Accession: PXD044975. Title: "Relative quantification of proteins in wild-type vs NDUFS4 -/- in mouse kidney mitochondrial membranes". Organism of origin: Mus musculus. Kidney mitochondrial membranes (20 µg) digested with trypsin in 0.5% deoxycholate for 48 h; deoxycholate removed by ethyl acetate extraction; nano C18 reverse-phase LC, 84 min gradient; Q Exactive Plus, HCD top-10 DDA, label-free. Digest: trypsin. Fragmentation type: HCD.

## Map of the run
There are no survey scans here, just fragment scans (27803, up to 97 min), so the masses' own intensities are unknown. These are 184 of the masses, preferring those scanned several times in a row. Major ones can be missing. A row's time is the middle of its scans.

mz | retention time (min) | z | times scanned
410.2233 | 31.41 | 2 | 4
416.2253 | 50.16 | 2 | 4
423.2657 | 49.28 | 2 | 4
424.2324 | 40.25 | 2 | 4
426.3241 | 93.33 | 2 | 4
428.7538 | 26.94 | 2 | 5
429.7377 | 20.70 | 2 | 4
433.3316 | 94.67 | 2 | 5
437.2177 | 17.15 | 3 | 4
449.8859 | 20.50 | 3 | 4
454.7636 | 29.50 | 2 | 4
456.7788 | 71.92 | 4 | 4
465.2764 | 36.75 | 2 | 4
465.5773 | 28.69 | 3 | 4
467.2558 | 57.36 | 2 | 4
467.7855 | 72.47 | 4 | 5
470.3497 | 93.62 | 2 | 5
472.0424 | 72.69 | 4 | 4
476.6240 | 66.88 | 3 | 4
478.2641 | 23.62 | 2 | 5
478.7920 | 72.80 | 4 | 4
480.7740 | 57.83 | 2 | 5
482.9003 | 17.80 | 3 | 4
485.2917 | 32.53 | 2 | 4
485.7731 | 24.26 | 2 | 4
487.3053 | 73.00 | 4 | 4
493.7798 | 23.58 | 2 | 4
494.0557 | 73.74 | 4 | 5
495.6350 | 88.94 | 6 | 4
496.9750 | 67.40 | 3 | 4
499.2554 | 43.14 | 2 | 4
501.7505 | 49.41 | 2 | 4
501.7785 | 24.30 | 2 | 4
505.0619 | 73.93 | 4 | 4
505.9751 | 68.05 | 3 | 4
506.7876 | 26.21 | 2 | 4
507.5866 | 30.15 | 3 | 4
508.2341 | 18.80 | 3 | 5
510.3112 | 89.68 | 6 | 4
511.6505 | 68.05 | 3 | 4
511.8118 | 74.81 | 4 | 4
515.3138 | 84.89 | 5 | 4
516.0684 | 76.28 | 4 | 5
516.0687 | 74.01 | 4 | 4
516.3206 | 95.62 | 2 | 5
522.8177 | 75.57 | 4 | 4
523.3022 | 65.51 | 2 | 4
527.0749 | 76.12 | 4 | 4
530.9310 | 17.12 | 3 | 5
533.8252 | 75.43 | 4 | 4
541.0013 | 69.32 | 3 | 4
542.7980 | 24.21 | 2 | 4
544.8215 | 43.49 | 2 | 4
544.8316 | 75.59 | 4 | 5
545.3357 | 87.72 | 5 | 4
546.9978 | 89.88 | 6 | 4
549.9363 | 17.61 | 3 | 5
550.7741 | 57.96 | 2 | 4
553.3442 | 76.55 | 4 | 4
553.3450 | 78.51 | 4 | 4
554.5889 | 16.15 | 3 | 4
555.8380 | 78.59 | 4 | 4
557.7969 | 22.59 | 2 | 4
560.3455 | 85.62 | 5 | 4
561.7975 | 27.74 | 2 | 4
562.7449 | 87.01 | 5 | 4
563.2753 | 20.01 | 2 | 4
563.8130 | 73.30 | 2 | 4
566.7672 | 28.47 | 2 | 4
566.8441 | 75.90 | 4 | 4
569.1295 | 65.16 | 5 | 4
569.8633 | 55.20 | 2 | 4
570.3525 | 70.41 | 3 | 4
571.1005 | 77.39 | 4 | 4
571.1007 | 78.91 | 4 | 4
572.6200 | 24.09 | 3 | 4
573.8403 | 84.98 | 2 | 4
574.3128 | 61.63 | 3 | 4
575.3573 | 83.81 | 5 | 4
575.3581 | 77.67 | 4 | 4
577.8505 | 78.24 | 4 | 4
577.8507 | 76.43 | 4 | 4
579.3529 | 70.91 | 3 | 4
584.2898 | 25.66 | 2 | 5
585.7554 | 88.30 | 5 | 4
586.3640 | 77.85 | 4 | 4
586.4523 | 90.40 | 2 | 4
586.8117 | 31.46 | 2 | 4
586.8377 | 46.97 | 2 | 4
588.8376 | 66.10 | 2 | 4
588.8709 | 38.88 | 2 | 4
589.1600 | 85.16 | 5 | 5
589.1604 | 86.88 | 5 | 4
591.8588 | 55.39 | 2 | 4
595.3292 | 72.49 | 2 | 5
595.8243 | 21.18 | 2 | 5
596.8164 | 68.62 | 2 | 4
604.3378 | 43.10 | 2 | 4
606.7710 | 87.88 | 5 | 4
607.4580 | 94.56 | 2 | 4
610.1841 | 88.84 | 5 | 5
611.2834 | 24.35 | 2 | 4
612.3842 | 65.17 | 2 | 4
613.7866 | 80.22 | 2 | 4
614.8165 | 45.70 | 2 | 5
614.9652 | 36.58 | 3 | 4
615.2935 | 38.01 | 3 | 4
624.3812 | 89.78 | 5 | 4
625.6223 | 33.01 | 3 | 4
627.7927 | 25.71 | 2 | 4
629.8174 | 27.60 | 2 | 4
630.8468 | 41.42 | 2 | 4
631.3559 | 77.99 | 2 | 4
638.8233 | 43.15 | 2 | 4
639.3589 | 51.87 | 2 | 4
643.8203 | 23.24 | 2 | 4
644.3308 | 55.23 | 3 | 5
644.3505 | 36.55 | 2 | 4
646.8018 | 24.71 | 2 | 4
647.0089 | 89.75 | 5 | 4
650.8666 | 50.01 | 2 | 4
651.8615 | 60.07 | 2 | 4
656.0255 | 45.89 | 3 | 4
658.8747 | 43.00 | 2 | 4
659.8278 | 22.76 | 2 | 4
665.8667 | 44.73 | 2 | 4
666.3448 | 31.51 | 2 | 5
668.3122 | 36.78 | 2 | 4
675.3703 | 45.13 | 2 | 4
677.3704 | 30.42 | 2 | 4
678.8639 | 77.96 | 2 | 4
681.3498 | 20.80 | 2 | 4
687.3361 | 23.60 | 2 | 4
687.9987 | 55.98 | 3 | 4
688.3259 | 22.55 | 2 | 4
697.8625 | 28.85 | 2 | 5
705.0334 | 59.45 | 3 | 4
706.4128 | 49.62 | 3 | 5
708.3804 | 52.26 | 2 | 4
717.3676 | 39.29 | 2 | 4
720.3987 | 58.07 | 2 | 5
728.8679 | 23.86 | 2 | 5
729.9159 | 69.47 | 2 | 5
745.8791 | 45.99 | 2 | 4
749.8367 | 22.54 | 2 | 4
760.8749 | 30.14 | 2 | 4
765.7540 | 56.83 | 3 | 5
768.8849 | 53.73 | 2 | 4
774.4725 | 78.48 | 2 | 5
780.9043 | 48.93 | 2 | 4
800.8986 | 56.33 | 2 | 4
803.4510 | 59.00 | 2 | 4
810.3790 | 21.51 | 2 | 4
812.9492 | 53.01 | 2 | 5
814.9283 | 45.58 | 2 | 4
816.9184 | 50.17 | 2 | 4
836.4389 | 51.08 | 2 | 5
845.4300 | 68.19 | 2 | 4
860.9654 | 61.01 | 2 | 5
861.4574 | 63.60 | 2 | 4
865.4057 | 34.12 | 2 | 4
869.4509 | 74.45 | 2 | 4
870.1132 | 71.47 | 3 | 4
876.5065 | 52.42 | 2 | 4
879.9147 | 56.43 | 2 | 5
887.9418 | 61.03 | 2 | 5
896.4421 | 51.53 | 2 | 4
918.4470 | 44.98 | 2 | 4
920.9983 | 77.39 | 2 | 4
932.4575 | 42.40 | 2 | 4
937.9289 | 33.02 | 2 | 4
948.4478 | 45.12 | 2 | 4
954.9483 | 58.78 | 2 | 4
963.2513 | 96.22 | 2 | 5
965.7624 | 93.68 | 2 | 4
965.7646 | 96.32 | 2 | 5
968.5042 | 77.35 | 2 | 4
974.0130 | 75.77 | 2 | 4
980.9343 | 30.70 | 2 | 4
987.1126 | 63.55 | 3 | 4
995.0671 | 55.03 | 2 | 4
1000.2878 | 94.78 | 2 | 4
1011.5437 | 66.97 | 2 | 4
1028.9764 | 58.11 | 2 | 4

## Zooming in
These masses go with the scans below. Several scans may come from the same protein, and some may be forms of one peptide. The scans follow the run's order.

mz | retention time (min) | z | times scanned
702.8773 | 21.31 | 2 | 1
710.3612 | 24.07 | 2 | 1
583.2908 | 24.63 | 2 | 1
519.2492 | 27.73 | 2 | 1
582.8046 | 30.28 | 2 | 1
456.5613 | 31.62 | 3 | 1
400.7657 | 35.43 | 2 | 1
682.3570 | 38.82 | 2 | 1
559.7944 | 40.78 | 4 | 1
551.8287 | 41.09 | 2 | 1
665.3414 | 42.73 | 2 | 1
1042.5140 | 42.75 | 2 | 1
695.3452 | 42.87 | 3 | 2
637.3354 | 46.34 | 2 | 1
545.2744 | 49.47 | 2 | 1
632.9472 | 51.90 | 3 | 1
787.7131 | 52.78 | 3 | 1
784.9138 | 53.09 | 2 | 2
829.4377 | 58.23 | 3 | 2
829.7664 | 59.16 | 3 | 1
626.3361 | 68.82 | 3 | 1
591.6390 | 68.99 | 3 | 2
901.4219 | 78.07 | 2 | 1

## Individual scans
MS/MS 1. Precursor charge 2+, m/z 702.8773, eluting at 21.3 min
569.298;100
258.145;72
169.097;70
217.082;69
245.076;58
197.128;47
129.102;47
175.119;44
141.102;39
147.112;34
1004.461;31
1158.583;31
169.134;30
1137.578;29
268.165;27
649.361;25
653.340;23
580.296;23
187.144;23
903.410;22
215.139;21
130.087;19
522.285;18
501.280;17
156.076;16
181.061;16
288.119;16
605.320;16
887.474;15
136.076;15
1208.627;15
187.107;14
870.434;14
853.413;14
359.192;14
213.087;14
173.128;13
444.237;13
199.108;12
ID: VPAPAVQHEDTIK - 99%
Protein: MICOS complex subunit Mic60 (Immt, Q8CAQ8)
Labelled peaks: {"y1-18": 129.102, "y1-17": 130.087, "y1": 147.112, "a2": 169.134, "b2": 197.128, "b3": 268.165, "y10^2": 569.298, "y5": 605.320, "y12^2": 653.340, "y7-17": 853.413, "y7": 870.434, "y10": 1137.578, "y11": 1208.627}

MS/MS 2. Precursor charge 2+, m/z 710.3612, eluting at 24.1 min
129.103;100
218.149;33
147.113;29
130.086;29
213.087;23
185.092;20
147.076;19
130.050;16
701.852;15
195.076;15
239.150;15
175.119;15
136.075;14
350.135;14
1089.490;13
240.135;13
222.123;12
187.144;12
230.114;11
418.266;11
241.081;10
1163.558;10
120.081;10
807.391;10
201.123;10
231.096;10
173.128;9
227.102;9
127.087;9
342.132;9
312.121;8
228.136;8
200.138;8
ID: KQEQVEMESLAK - 99%
Protein: MICOS complex subunit Mic60 (Immt, Q8CAQ8)
Labelled peaks: {"y1-18": 129.103, "y1-17": 130.086, "y1": 147.113, "y2-18": 200.138, "y2-17": 201.123, "y2": 218.149, "b2-18": 239.150, "b2-17": 240.135, "y4": 418.266, "precursor-17^2": 701.852, "y7": 807.391, "b9": 1089.490, "y10": 1163.558}

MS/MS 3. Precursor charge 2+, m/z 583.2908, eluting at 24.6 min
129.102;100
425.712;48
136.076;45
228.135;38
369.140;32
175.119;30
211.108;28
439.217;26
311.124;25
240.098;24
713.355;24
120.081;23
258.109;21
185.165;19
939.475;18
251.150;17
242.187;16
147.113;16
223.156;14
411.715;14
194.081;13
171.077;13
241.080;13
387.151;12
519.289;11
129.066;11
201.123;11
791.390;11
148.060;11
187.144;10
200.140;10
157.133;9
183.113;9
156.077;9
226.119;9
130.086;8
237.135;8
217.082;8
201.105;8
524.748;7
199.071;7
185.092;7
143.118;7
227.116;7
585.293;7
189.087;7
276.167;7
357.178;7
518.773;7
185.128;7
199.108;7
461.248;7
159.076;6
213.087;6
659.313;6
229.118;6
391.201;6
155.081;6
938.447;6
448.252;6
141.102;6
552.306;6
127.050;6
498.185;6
ID: VQEQELKYE - 99%
Protein: MICOS complex subunit Mic60 (Immt, Q8CAQ8)
Labelled peaks: {"Y immonium": 136.076, "y1": 148.060, "a2": 200.140, "b2-17": 211.108, "b2": 228.135, "y2": 311.124, "b3": 357.178, "internal EQE-18": 369.140, "internal EQE": 387.151, "y3": 439.217, "y8-18^2": 524.748, "y4": 552.306, "y6-18": 791.390, "y7": 938.447}

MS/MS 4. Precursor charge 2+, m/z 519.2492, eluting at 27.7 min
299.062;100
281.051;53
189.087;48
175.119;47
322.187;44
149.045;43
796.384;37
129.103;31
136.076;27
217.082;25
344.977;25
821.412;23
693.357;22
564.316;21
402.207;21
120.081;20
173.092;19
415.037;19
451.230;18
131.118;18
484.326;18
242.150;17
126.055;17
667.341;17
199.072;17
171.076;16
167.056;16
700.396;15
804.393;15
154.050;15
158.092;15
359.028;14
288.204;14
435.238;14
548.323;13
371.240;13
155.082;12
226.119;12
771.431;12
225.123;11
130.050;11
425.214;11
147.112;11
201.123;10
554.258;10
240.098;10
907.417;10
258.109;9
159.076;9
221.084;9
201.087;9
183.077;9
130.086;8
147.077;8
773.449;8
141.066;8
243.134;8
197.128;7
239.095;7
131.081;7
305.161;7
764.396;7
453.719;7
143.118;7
ID: SEQELEFR - 99%
Protein: MICOS complex subunit Mic60 (Immt, Q8CAQ8)
Labelled peaks: {"F immonium": 120.081, "y1-17": 158.092, "y1": 175.119, "a2": 189.087, "b2-18": 199.072, "b2": 217.082, "y2-17": 305.161, "y2": 322.187, "y6-18^2": 402.207, "y3": 451.230, "y4": 564.316, "y5": 693.357, "y6-17": 804.393, "y6": 821.412}

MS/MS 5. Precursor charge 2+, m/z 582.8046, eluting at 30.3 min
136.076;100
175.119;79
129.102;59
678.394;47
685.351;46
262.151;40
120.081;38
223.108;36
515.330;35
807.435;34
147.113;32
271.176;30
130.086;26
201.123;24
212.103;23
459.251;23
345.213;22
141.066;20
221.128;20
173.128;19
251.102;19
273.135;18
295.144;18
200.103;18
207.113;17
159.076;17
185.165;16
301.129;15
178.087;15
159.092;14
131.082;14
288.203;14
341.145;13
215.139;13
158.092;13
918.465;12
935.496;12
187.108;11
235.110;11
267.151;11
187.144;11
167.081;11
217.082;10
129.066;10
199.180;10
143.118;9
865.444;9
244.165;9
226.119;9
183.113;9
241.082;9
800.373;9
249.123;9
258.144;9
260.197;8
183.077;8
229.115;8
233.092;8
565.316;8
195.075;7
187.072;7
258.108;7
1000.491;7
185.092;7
ID: GTAQEYGGIIR - 99%
Protein: Propionyl-CoA carboxylase beta chain, mitochondrial (Pccb, Q99MN9)
Labelled peaks: {"a2": 131.082, "Y immonium": 136.076, "b2-18": 141.066, "y1-17": 158.092, "b2": 159.076, "y1": 175.119, "b3-18": 212.103, "y2-17": 271.176, "y2": 288.203, "b4-17": 341.145, "y5": 515.330, "y6": 678.394, "y7": 807.435, "y8-17": 918.465, "y8": 935.496}

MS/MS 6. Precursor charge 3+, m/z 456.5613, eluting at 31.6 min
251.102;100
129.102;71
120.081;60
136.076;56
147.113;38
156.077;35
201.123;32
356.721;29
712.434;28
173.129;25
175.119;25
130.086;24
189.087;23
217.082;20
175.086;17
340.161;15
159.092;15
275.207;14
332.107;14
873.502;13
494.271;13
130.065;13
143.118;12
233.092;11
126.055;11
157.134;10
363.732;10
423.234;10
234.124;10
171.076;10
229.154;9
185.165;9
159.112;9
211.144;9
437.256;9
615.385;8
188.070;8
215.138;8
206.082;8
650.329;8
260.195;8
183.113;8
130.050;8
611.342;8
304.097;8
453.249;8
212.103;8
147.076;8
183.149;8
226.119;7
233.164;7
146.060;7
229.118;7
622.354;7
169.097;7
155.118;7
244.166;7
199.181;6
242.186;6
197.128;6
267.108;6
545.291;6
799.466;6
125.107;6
ID: DYSEDLQEIKK - 70%
Protein: Mitochondrial proton/calcium exchanger protein (Letm1, Q9Z2I0), if the peptide is right
Labelled peaks: {"y1-18": 129.102, "y1-17": 130.086, "Y immonium": 136.076, "y1": 147.113, "a2": 251.102, "y2": 275.207, "internal SED": 332.107, "y7^2": 437.256, "y9^2": 545.291, "y7": 873.502}

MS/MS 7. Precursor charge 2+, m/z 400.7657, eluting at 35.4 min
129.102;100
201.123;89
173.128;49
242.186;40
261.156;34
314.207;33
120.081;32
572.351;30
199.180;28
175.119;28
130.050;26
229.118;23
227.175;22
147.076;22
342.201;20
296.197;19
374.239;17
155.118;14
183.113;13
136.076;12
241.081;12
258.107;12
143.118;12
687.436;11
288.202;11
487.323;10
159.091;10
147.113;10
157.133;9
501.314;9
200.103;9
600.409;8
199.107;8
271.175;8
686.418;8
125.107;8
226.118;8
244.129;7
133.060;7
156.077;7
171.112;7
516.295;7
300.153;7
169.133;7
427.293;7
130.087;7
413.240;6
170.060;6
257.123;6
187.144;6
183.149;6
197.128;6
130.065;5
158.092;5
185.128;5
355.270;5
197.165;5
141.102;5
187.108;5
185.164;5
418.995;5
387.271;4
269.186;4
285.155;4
ID: IISIINK - 80%
Labelled peaks: {"y1-18": 129.102, "y1-17": 130.087, "y1": 147.113, "a2": 199.180, "b2": 227.175, "y2-17": 244.129, "y2": 261.156, "b3-18": 296.197, "b3": 314.207, "y3": 374.239, "b4": 427.293, "y4": 487.323, "y6": 687.436}

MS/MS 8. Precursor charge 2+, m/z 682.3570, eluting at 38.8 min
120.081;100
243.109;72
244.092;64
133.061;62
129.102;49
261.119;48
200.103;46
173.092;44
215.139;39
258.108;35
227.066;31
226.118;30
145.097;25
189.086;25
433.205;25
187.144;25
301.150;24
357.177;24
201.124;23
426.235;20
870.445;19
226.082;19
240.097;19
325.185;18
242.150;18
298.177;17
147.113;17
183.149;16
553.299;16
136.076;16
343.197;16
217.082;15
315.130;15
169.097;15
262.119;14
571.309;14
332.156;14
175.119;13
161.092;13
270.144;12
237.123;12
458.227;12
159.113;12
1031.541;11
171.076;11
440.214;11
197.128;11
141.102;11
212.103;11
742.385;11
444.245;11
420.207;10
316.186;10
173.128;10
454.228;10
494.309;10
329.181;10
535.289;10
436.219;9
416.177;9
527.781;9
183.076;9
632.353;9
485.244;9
ID: TSSVTLQTITAQN - 90%
Protein: MICOS complex subunit Mic60 (Immt, Q8CAQ8)
Labelled peaks: {"y1": 133.061, "a2": 161.092, "b2-18": 171.076, "b2": 189.086, "y2-18": 243.109, "y2-17": 244.092, "b3-18": 258.108, "y2": 261.119, "internal TIT-18": 298.177, "internal TAQ": 301.150, "y3-17": 315.130, "internal TIT": 316.186, "internal TLQ-18": 325.185, "y3": 332.156, "internal TLQ": 343.197, "b4-18": 357.177, "y4-17": 416.177, "y4": 433.205, "internal TLQT": 444.245, "b5-18": 458.227, "b6-18": 571.309}

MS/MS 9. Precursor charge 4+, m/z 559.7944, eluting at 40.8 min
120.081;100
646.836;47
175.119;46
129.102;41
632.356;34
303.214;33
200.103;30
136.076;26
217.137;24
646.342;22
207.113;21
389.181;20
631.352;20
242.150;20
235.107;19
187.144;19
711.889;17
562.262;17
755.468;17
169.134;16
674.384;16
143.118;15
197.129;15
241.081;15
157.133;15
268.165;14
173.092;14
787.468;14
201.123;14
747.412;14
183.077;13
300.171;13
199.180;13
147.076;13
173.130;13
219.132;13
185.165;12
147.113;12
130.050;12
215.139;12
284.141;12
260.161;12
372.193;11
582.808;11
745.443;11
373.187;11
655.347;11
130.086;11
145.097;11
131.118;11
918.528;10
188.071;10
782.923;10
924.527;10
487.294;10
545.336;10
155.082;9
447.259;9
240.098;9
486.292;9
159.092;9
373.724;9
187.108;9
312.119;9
ID: ATLQEEAAIQQEHLEELKR - 99%
Protein: Mitochondrial proton/calcium exchanger protein (Letm1, Q9Z2I0)
Labelled peaks: {"a2": 145.097, "b2-18": 155.082, "b2": 173.092, "y1": 175.119, "b3-18": 268.165, "y2": 303.214, "y4": 545.336, "y9-17^2": 582.808, "y10-18^2": 646.342, "y10-17^2": 646.836, "y10^2": 655.347, "y5": 674.384, "y11^2": 711.889, "y12^2": 747.412, "y13^2": 782.923, "y6": 787.468, "y7": 924.527}

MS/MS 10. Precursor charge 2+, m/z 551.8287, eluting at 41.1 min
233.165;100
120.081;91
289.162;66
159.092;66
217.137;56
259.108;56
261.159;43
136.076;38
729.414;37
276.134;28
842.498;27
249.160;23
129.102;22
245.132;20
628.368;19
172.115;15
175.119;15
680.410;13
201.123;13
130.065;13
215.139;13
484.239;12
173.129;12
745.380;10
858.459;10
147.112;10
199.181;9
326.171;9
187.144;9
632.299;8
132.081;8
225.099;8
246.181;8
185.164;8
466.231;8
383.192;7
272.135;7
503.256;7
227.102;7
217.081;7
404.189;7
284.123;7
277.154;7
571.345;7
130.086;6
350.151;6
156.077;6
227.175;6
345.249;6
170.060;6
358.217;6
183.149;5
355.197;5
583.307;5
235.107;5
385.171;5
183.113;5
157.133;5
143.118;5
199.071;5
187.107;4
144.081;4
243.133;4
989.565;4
ID: LFITGPEVVK - 99%
Protein: Propionyl-CoA carboxylase beta chain, mitochondrial (Pccb, Q99MN9)
Labelled peaks: {"F immonium": 120.081, "y1-18": 129.102, "y1-17": 130.086, "y1": 147.112, "a2": 233.165, "y2": 246.181, "b2": 261.159, "internal GPE": 284.123, "internal PEV": 326.171, "y3": 345.249, "internal GPEV": 383.192, "internal TGPE": 385.171, "y5": 571.345, "y6": 628.368, "y7": 729.414, "y8": 842.498, "y9": 989.565}

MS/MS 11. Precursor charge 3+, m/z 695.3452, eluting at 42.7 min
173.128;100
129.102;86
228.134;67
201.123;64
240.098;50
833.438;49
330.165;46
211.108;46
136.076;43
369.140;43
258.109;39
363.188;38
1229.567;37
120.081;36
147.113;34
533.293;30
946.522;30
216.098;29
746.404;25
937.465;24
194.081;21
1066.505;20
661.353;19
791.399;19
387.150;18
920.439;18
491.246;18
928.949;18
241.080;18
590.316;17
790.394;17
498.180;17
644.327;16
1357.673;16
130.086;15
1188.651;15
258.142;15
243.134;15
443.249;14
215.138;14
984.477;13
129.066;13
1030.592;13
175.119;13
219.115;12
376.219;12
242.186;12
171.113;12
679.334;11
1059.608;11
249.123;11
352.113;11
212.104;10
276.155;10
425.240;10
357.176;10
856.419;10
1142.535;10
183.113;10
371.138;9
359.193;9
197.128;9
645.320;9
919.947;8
Relative to scan 3, the neutral mass is about 918.45 Da heavier. Recurring here: that scan's b2 and b3. Shifted by that mass: that scan's y1 to 1066.505 (y9 here), y2 to 1229.567 (y10 here), y3 to 1357.673 (y11 here).
ID: VQEQELKYEFEQGLSEK - 99%
Protein: MICOS complex subunit Mic60 (Immt, Q8CAQ8)
Labelled peaks: {"F immonium": 120.081, "y1-18": 129.102, "y1-17": 130.086, "Y immonium": 136.076, "y1": 147.113, "b2-17": 211.108, "b2": 228.134, "y2-18": 258.142, "y2": 276.155, "b3": 357.176, "y3": 363.188, "internal EQE-18": 369.140, "internal EQE": 387.150, "y5": 533.293, "y6-17": 644.327, "y6": 661.353, "y11^2": 679.334, "y7": 790.394, "y13-18^2": 791.399, "y15-18^2": 919.947, "y8-17": 920.439, "y15^2": 928.949, "y8": 937.465, "y9": 1066.505, "y10": 1229.567, "y11": 1357.673}
Probably co-isolated: TVELLSGVVDQTK (2+, m/z 694.89): b2 201.123, b3 330.165, y3 376.219, b4 443.249, y4 491.246, y5 590.316, y7 746.404, y8 833.438, y9 946.522, y10 1059.608, y11 1188.651

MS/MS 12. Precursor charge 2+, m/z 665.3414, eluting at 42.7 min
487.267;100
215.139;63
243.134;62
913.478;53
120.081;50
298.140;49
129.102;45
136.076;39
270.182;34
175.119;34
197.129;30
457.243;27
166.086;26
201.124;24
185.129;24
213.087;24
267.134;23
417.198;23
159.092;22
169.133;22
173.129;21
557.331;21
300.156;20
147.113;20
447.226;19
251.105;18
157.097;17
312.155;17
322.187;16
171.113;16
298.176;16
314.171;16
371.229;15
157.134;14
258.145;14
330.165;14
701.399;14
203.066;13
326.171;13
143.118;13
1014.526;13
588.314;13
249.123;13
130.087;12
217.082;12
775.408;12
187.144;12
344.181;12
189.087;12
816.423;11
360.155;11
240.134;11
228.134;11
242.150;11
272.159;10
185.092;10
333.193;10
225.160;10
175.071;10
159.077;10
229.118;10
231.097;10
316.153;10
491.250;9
ID: DSITPDITPGWK - 90%
Protein: MICOS complex subunit Mic60 (Immt, Q8CAQ8)
Labelled peaks: {"y1-18": 129.102, "y1-17": 130.087, "y1": 147.113, "W immonium": 159.092, "a2": 175.071, "b2": 203.066, "b3-18": 298.140, "internal DIT-18": 312.155, "b3": 316.153, "internal PDI": 326.171, "internal DIT": 330.165, "y2": 333.193, "b4": 417.198, "y8^2": 457.243, "y4": 487.267, "y5": 588.314, "y6": 701.399, "y7": 816.423, "y8": 913.478, "y9": 1014.526}

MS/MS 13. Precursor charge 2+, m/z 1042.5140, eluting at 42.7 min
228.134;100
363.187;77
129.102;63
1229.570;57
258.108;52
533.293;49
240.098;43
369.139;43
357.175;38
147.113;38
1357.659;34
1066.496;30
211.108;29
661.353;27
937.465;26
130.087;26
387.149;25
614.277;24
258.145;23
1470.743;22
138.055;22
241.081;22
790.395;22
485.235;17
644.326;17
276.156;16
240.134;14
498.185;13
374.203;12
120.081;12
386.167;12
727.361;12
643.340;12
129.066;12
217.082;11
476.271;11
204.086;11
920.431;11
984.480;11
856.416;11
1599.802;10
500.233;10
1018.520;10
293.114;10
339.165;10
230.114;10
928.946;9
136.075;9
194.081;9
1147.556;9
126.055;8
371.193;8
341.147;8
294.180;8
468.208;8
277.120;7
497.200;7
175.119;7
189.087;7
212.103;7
The same neutral mass as scan 11, at another charge and at about the same time. The peaks in common include that scan's y5, y6, y7, y8, y9, y10, y11 and y15^2.
ID: VQEQELKYEFEQGLSEK - 99%
Protein: MICOS complex subunit Mic60 (Immt, Q8CAQ8)
Labelled peaks: {"F immonium": 120.081, "y1-18": 129.102, "y1-17": 130.087, "Y immonium": 136.075, "y1": 147.113, "internal SE-28": 189.087, "b2-17": 211.108, "internal SE": 217.082, "b2": 228.134, "internal QE-28": 230.114, "internal QE-18": 240.098, "internal QE": 258.108, "y2-18": 258.145, "y2": 276.156, "internal EF": 277.120, "internal YE": 293.114, "b3-18": 339.165, "b3": 357.175, "y3": 363.187, "internal EQE-18": 369.139, "internal QEL": 371.193, "internal QEQ": 386.167, "internal EQE": 387.149, "b4-17": 468.208, "y4": 476.271, "b4": 485.235, "internal EQEL": 500.233, "y5": 533.293, "b5": 614.277, "y6-18": 643.340, "y6-17": 644.326, "y6": 661.353, "b6": 727.361, "y7": 790.395, "y8-17": 920.431, "y15^2": 928.946, "y8": 937.465, "b8": 1018.520, "y9": 1066.496, "b9": 1147.556, "y10": 1229.570, "y11": 1357.659, "y12": 1470.743, "y13": 1599.802}

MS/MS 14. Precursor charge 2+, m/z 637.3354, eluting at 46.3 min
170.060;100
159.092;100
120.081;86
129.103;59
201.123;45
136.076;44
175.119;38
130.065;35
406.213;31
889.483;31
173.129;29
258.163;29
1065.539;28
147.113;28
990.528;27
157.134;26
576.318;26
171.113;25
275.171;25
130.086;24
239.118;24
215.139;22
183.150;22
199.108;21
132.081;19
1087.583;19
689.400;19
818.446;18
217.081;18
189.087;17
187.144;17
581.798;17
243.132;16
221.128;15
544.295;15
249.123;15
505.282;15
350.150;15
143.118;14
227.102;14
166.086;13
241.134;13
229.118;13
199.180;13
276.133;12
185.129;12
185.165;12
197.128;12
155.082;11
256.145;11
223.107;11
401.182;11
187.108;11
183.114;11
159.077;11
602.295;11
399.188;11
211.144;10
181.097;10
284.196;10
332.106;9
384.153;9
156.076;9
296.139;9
ID: WPTAEIAVMGAK - 99%
Protein: Propionyl-CoA carboxylase beta chain, mitochondrial (Pccb, Q99MN9)
Labelled peaks: {"y1-18": 129.103, "y1-17": 130.086, "y1": 147.113, "W immonium": 159.092, "y2-17": 201.123, "a2": 256.145, "y3": 275.171, "internal IAV": 284.196, "internal PTAE": 399.188, "y4": 406.213, "y5": 505.282, "y11^2": 544.295, "y6": 576.318, "y7": 689.400, "y8": 818.446, "y9": 889.483, "y10": 990.528, "y11": 1087.583}

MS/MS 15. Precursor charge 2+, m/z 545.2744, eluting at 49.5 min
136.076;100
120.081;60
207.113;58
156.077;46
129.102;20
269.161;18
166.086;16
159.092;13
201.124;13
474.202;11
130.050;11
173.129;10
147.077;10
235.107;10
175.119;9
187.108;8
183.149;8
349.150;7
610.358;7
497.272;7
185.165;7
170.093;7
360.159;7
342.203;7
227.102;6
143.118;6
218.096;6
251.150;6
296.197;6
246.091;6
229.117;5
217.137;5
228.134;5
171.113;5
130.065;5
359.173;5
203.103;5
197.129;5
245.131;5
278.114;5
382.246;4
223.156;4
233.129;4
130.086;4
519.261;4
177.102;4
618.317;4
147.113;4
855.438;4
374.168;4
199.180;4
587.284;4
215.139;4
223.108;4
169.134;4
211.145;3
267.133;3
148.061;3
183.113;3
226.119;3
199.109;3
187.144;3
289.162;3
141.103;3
ID: AYNMLDIIH - 99%
Protein: Propionyl-CoA carboxylase beta chain, mitochondrial (Pccb, Q99MN9)
Labelled peaks: {"Y immonium": 136.076, "y1": 156.077, "internal LD-28": 201.124, "a2": 207.113, "internal ML-28": 217.137, "internal NM-28": 218.096, "internal LD": 229.117, "b2": 235.107, "internal ML": 245.131, "internal NM": 246.091, "y2-18": 251.150, "y2": 269.161, "internal YN": 278.114, "internal LDI": 342.203, "b3": 349.150, "internal NML": 359.173, "internal MLD": 360.159, "y3": 382.246, "internal NMLD": 474.202, "y4": 497.272, "y5": 610.358, "y7": 855.438}

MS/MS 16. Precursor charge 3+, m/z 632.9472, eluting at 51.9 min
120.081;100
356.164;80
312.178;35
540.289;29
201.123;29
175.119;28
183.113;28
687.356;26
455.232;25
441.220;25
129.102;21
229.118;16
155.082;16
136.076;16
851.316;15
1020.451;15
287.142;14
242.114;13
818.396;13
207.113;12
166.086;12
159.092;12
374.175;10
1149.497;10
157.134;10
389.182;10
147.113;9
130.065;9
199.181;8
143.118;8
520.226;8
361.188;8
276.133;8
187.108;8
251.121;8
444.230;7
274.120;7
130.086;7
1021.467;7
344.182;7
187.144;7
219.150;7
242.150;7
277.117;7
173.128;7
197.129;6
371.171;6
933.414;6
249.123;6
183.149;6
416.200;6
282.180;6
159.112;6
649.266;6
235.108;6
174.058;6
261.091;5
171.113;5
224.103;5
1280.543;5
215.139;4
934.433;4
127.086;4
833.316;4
ID: LDPGSFMESDMFVEHR - 99%
Protein: Propionyl-CoA carboxylase beta chain, mitochondrial (Pccb, Q99MN9)
Labelled peaks: {"F immonium": 120.081, "y1": 175.119, "a2": 201.123, "internal PGS-18": 224.103, "b2": 229.118, "internal PGS": 242.114, "y2": 312.178, "y5^2": 344.182, "internal PGSF": 389.182, "y3": 441.220, "internal PGSFM": 520.226, "y4": 540.289, "internal PGSFME": 649.266, "y5": 687.356, "y6": 818.396, "y8": 1020.451, "y9": 1149.497, "y10": 1280.543}

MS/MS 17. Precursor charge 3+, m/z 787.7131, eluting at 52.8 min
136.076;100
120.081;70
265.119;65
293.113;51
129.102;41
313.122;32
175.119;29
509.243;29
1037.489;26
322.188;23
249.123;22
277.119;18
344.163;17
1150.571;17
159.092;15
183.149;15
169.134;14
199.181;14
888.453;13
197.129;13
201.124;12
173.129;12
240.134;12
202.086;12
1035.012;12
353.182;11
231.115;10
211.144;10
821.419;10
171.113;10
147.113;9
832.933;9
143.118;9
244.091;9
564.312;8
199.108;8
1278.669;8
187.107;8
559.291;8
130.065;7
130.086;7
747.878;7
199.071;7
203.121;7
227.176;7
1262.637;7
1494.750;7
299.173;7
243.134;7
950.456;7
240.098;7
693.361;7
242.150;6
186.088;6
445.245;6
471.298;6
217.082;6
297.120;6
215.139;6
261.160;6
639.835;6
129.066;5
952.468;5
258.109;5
Compared with scan 4, the neutral mass is about 1323.63 Da heavier. Recurring here: that scan's y1, y2, y4, y5 and y6.
ID: YEFEQGLSEKLSEQELEFR - 99%
Protein: MICOS complex subunit Mic60 (Immt, Q8CAQ8)
Labelled peaks: {"F immonium": 120.081, "Y immonium": 136.076, "internal GL-28": 143.118, "internal GL": 171.113, "internal LS-28": 173.129, "y1": 175.119, "internal QG": 186.088, "internal SE-18": 199.071, "internal LS": 201.124, "internal EL-28": 215.139, "internal SE": 217.082, "internal EQ-18": 240.098, "internal EL": 243.134, "internal EF-28": 249.123, "internal EQ": 258.109, "a2": 265.119, "internal EF": 277.119, "b2": 293.113, "internal QGL": 299.173, "y2": 322.188, "y4": 564.312, "y10^2": 639.835, "y5": 693.361, "y12^2": 747.878, "y6": 821.419, "y14^2": 832.933, "y15-17^2": 888.453, "y7": 950.456, "y16-18^2": 952.468, "y17^2": 1035.012, "y8": 1037.489, "y9": 1150.571, "y10": 1278.669, "y12": 1494.750}

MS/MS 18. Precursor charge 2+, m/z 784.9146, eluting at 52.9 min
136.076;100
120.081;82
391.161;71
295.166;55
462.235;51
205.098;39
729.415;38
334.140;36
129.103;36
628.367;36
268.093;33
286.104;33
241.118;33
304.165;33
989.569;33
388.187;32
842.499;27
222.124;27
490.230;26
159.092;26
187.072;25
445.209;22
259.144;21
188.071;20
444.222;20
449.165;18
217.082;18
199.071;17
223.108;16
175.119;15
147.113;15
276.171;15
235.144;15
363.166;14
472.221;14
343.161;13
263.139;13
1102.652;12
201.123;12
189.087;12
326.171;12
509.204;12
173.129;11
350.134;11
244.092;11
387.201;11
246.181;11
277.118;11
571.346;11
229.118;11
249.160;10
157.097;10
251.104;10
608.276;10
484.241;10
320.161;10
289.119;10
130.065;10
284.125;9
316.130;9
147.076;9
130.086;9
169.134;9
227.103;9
Relative to scan 10, the neutral mass is about 466.17 Da heavier. The peaks in common include that scan's y1, y2, y5, y6, y7, y8 and y9.
ID: DTSYLFITGPEVVK - 99%
Protein: Propionyl-CoA carboxylase beta chain, mitochondrial (Pccb, Q99MN9)
Labelled peaks: {"F immonium": 120.081, "y1-18": 129.103, "y1-17": 130.086, "Y immonium": 136.076, "y1": 147.113, "a2": 189.087, "b2-18": 199.071, "b2": 217.082, "y2": 246.181, "internal GPE": 284.125, "b3-18": 286.104, "internal PEV": 326.171, "b4-18": 449.165, "y5": 571.346, "y6": 628.367, "y7": 729.415, "y8": 842.499, "y9": 989.569, "y10": 1102.652}

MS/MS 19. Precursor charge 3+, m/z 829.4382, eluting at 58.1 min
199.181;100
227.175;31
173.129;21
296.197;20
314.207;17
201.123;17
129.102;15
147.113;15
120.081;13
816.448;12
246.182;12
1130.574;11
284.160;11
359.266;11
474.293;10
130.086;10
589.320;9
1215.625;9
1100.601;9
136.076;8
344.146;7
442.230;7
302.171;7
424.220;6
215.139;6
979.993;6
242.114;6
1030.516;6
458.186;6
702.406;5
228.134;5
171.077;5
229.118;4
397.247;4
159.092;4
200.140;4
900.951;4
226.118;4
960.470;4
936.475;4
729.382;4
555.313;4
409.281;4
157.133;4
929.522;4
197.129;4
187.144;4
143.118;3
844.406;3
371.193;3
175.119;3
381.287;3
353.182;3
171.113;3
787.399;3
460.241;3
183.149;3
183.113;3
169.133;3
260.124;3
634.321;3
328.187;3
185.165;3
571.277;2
ID: LISLTSALDDNKDGNINIDDLVK - 99%
Protein: Mitochondrial proton/calcium exchanger protein (Letm1, Q9Z2I0)
Labelled peaks: {"y1-18": 129.102, "y1-17": 130.086, "y1": 147.113, "internal IS-28": 173.129, "internal IS-18": 183.113, "internal LT-28": 187.144, "internal LT-18": 197.129, "a2": 199.181, "internal NI-28": 200.140, "internal IS": 201.123, "internal LT": 215.139, "b2": 227.175, "internal NI": 228.134, "internal LD": 229.118, "internal TSA-18": 242.114, "y2": 246.182, "internal TSA": 260.124, "internal SLT-18": 284.160, "b3-18": 296.197, "internal SLT": 302.171, "b3": 314.207, "internal DLV": 328.187, "internal LDD": 344.146, "y3": 359.266, "b4-18": 409.281, "internal LDDN": 458.186, "y4": 474.293, "y5": 589.320, "y6": 702.406, "y13^2": 729.382, "y7": 816.448, "y15^2": 844.406, "y16^2": 900.951, "y8": 929.522, "y17^2": 936.475, "y18^2": 979.993, "y19^2": 1030.516, "y10": 1100.601, "y21^2": 1130.574, "y11": 1215.625}

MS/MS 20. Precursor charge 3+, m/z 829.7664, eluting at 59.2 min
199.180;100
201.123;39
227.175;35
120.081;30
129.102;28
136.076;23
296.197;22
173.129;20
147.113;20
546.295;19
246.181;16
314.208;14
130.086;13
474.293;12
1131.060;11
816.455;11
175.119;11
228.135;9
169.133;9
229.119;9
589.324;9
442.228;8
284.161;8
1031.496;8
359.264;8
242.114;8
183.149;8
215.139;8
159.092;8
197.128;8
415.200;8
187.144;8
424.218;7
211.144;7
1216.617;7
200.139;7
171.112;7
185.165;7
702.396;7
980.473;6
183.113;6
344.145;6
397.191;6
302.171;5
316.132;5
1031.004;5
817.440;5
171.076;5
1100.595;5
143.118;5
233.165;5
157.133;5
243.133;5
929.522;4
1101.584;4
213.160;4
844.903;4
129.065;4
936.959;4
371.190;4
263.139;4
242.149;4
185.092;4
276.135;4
Compared with scan 19, the neutral mass is about 0.98 Da heavier. Shared peaks include that scan's y1, y2, y3, y4, y5, y6, y7 and y8. Shifted by that mass, divided by the ion's charge: that scan's y10 to 1101.584, y11 to 1216.617, y15^2 to 844.903, y17^2 to 936.959, y18^2 to 980.473.
ID: LISLTSALDDNKDGN[Deamidated]INIDDLVK - 75%; else LISLTSALDDNKDGNIN[Deamidated]IDDLVK - 10%; else LISLTSALDDN[Deamidated]KDGNINIDDLVK - 10%
Protein: Mitochondrial proton/calcium exchanger protein (Letm1, Q9Z2I0)
Labelled peaks (first sequence): {"y1-18": 129.102, "y1-17": 130.086, "y1": 147.113, "internal IS-28": 173.129, "internal IS-18": 183.113, "internal LV-28": 185.165, "internal LT-28": 187.144, "internal LT-18": 197.128, "a2": 199.180, "internal IN-28": 200.139, "internal IS": 201.123, "internal LV": 213.160, "internal LT": 215.139, "b2": 227.175, "internal IN": 228.135, "internal LD": 229.119, "y2": 246.181, "internal SLT-18": 284.161, "b3-18": 296.197, "internal SLT": 302.171, "b3": 314.208, "internal LDD": 344.145, "y3": 359.264, "y4": 474.293, "y5": 589.324, "y6": 702.396, "y7": 816.455, "y15^2": 844.903, "y8": 929.522, "y17^2": 936.959, "y18^2": 980.473, "y19^2": 1031.004, "y10": 1101.584, "y21^2": 1131.060, "y11": 1216.617}

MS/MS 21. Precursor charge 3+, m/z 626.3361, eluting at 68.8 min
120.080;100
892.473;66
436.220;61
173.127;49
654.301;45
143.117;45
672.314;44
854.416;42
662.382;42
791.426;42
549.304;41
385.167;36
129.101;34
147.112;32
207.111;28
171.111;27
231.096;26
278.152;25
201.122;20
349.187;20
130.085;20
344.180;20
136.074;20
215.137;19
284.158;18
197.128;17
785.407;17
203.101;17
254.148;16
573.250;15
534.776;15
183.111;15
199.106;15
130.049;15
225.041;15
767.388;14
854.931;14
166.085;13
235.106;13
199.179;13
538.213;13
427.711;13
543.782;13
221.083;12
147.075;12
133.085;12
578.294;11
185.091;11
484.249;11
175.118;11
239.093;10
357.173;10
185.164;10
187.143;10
ID: TPTGESVISITELISAMK - 99%
Protein: Mitochondrial proton/calcium exchanger protein (Letm1, Q9Z2I0)
Labelled peaks: {"y1-18": 129.101, "y1-17": 130.085, "y1": 147.112, "a2": 171.111, "internal IS-28": 173.127, "internal IS-18": 183.111, "internal IT-28": 187.143, "internal IT-18": 197.128, "b2": 199.106, "internal IS": 201.122, "internal TE-28": 203.101, "internal IT": 215.137, "internal TE": 231.096, "y2": 278.152, "internal ITE": 344.180, "y3": 349.187, "b4": 357.173, "internal PTGE": 385.167, "y4": 436.220, "y5": 549.304, "b6": 573.250, "b7-18": 654.301, "y6": 662.382, "b7": 672.314, "b8-18": 767.388, "y7": 791.426, "b9-18": 854.416, "y8": 892.473}

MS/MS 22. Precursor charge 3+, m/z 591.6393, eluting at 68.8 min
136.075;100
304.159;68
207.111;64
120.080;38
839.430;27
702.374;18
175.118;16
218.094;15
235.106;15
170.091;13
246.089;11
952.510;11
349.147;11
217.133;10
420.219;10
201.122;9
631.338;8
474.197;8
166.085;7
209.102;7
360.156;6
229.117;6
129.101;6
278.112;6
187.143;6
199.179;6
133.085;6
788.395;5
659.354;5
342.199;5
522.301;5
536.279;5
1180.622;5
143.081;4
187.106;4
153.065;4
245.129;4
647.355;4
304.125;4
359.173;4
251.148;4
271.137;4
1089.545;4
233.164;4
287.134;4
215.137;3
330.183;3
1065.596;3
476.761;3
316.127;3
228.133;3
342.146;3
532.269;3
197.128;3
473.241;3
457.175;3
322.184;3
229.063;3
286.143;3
Against scan 15, the neutral mass is about 683.36 Da heavier. Recurring here: scan 15's b2 and b3. Moved by the same mass: scan 15's y1 to 839.430 (y7 here), y2 to 952.510 (y8 here), y3 to 1065.596 (y9 here), y4 to 1180.622 (y10 here).
ID: AYNMLDIIHAVIDER - 99%
Protein: Propionyl-CoA carboxylase beta chain, mitochondrial (Pccb, Q99MN9)
Labelled peaks: {"Y immonium": 136.075, "y1": 175.118, "internal LD-28": 201.122, "a2": 207.111, "internal HA": 209.102, "internal NM-28": 218.094, "internal LD": 229.117, "b2": 235.106, "internal ML": 245.129, "internal NM": 246.089, "internal IH": 251.148, "internal YN": 278.112, "y2-17": 287.134, "y2": 304.159, "internal IHA": 322.184, "internal LDI": 342.199, "b3": 349.147, "internal NML": 359.173, "internal MLD": 360.156, "y7^2": 420.219, "internal MLDI": 473.241, "internal NMLD": 474.197, "y8^2": 476.761, "y4": 532.269, "y5": 631.338, "y11^2": 647.355, "y6": 702.374, "y7": 839.430, "y8": 952.510, "y9": 1065.596, "y10": 1180.622}

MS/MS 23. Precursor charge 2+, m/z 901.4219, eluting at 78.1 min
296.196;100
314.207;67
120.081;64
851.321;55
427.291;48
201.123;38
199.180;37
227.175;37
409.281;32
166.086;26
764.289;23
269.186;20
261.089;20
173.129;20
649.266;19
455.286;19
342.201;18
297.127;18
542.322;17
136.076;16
ID: ISLLLDPGSFMESDMF - 90%
Protein: Propionyl-CoA carboxylase beta chain, mitochondrial (Pccb, Q99MN9)
Labelled peaks: {"F immonium": 120.081, "y1": 166.086, "a2": 173.129, "internal LL-28": 199.180, "b2": 201.123, "internal LL": 227.175, "internal ME": 261.089, "b3-18": 296.196, "y2": 297.127, "b3": 314.207, "internal LLD": 342.201, "b4-18": 409.281, "b4": 427.291, "internal LLLD": 455.286, "internal PGSFME": 649.266}

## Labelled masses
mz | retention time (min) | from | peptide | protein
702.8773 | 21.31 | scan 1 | VPAPAVQHEDTIK | Immt
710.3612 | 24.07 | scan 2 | KQEQVEMESLAK | Immt
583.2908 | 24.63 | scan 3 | VQEQELKYE | Immt
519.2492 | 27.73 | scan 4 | SEQELEFR | Immt
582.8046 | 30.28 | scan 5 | GTAQEYGGIIR | Pccb
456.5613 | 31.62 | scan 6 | DYSEDLQEIKK (uncertain) | Letm1, if the peptide is right
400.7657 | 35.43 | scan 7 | IISIINK (uncertain) | -
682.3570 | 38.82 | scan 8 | TSSVTLQTITAQN | Immt
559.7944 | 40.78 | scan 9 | ATLQEEAAIQQEHLEELKR | Letm1
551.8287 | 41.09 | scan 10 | LFITGPEVVK | Pccb
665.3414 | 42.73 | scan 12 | DSITPDITPGWK | Immt
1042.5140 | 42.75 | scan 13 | VQEQELKYEFEQGLSEK | Immt
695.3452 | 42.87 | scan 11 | VQEQELKYEFEQGLSEK | Immt
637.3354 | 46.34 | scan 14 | WPTAEIAVMGAK | Pccb
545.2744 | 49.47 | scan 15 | AYNMLDIIH | Pccb
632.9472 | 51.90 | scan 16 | LDPGSFMESDMFVEHR | Pccb
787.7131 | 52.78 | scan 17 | YEFEQGLSEKLSEQELEFR | Immt
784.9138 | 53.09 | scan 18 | DTSYLFITGPEVVK | Pccb
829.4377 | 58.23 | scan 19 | LISLTSALDDNKDGNINIDDLVK | Letm1
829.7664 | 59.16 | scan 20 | LISLTSALDDNKDGN[Deamidated]INIDDLVK (site uncertain) | Letm1
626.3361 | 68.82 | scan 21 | TPTGESVISITELISAMK | Letm1
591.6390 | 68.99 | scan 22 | AYNMLDIIHAVIDER | Pccb
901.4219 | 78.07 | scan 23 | ISLLLDPGSFMESDMF | Pccb

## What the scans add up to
- Scans 1, 2, 3, 4, 8, 11, 12, 13 and 17: 8 peptides of MICOS complex subunit Mic60 (Immt, Q8CAQ8). These scans cover residues 157-169, 210-221, 230-242, 373-384 and 499-524 of its 757 residues.
- Scans 5, 10, 14, 15, 16, 18, 22 and 23: 8 peptides of Propionyl-CoA carboxylase beta chain, mitochondrial (Pccb, Q99MN9). These scans cover residues 72-91, 221-234, 315-329, 402-412 and 457-468 of its 541 residues.
- Scans 9, 19, 20 and 21: 3 peptides of Mitochondrial proton/calcium exchanger protein (Letm1, Q9Z2I0). These scans cover residues 467-485, 640-657 and 667-689 of its 738 residues. Scan 6 may belong here too.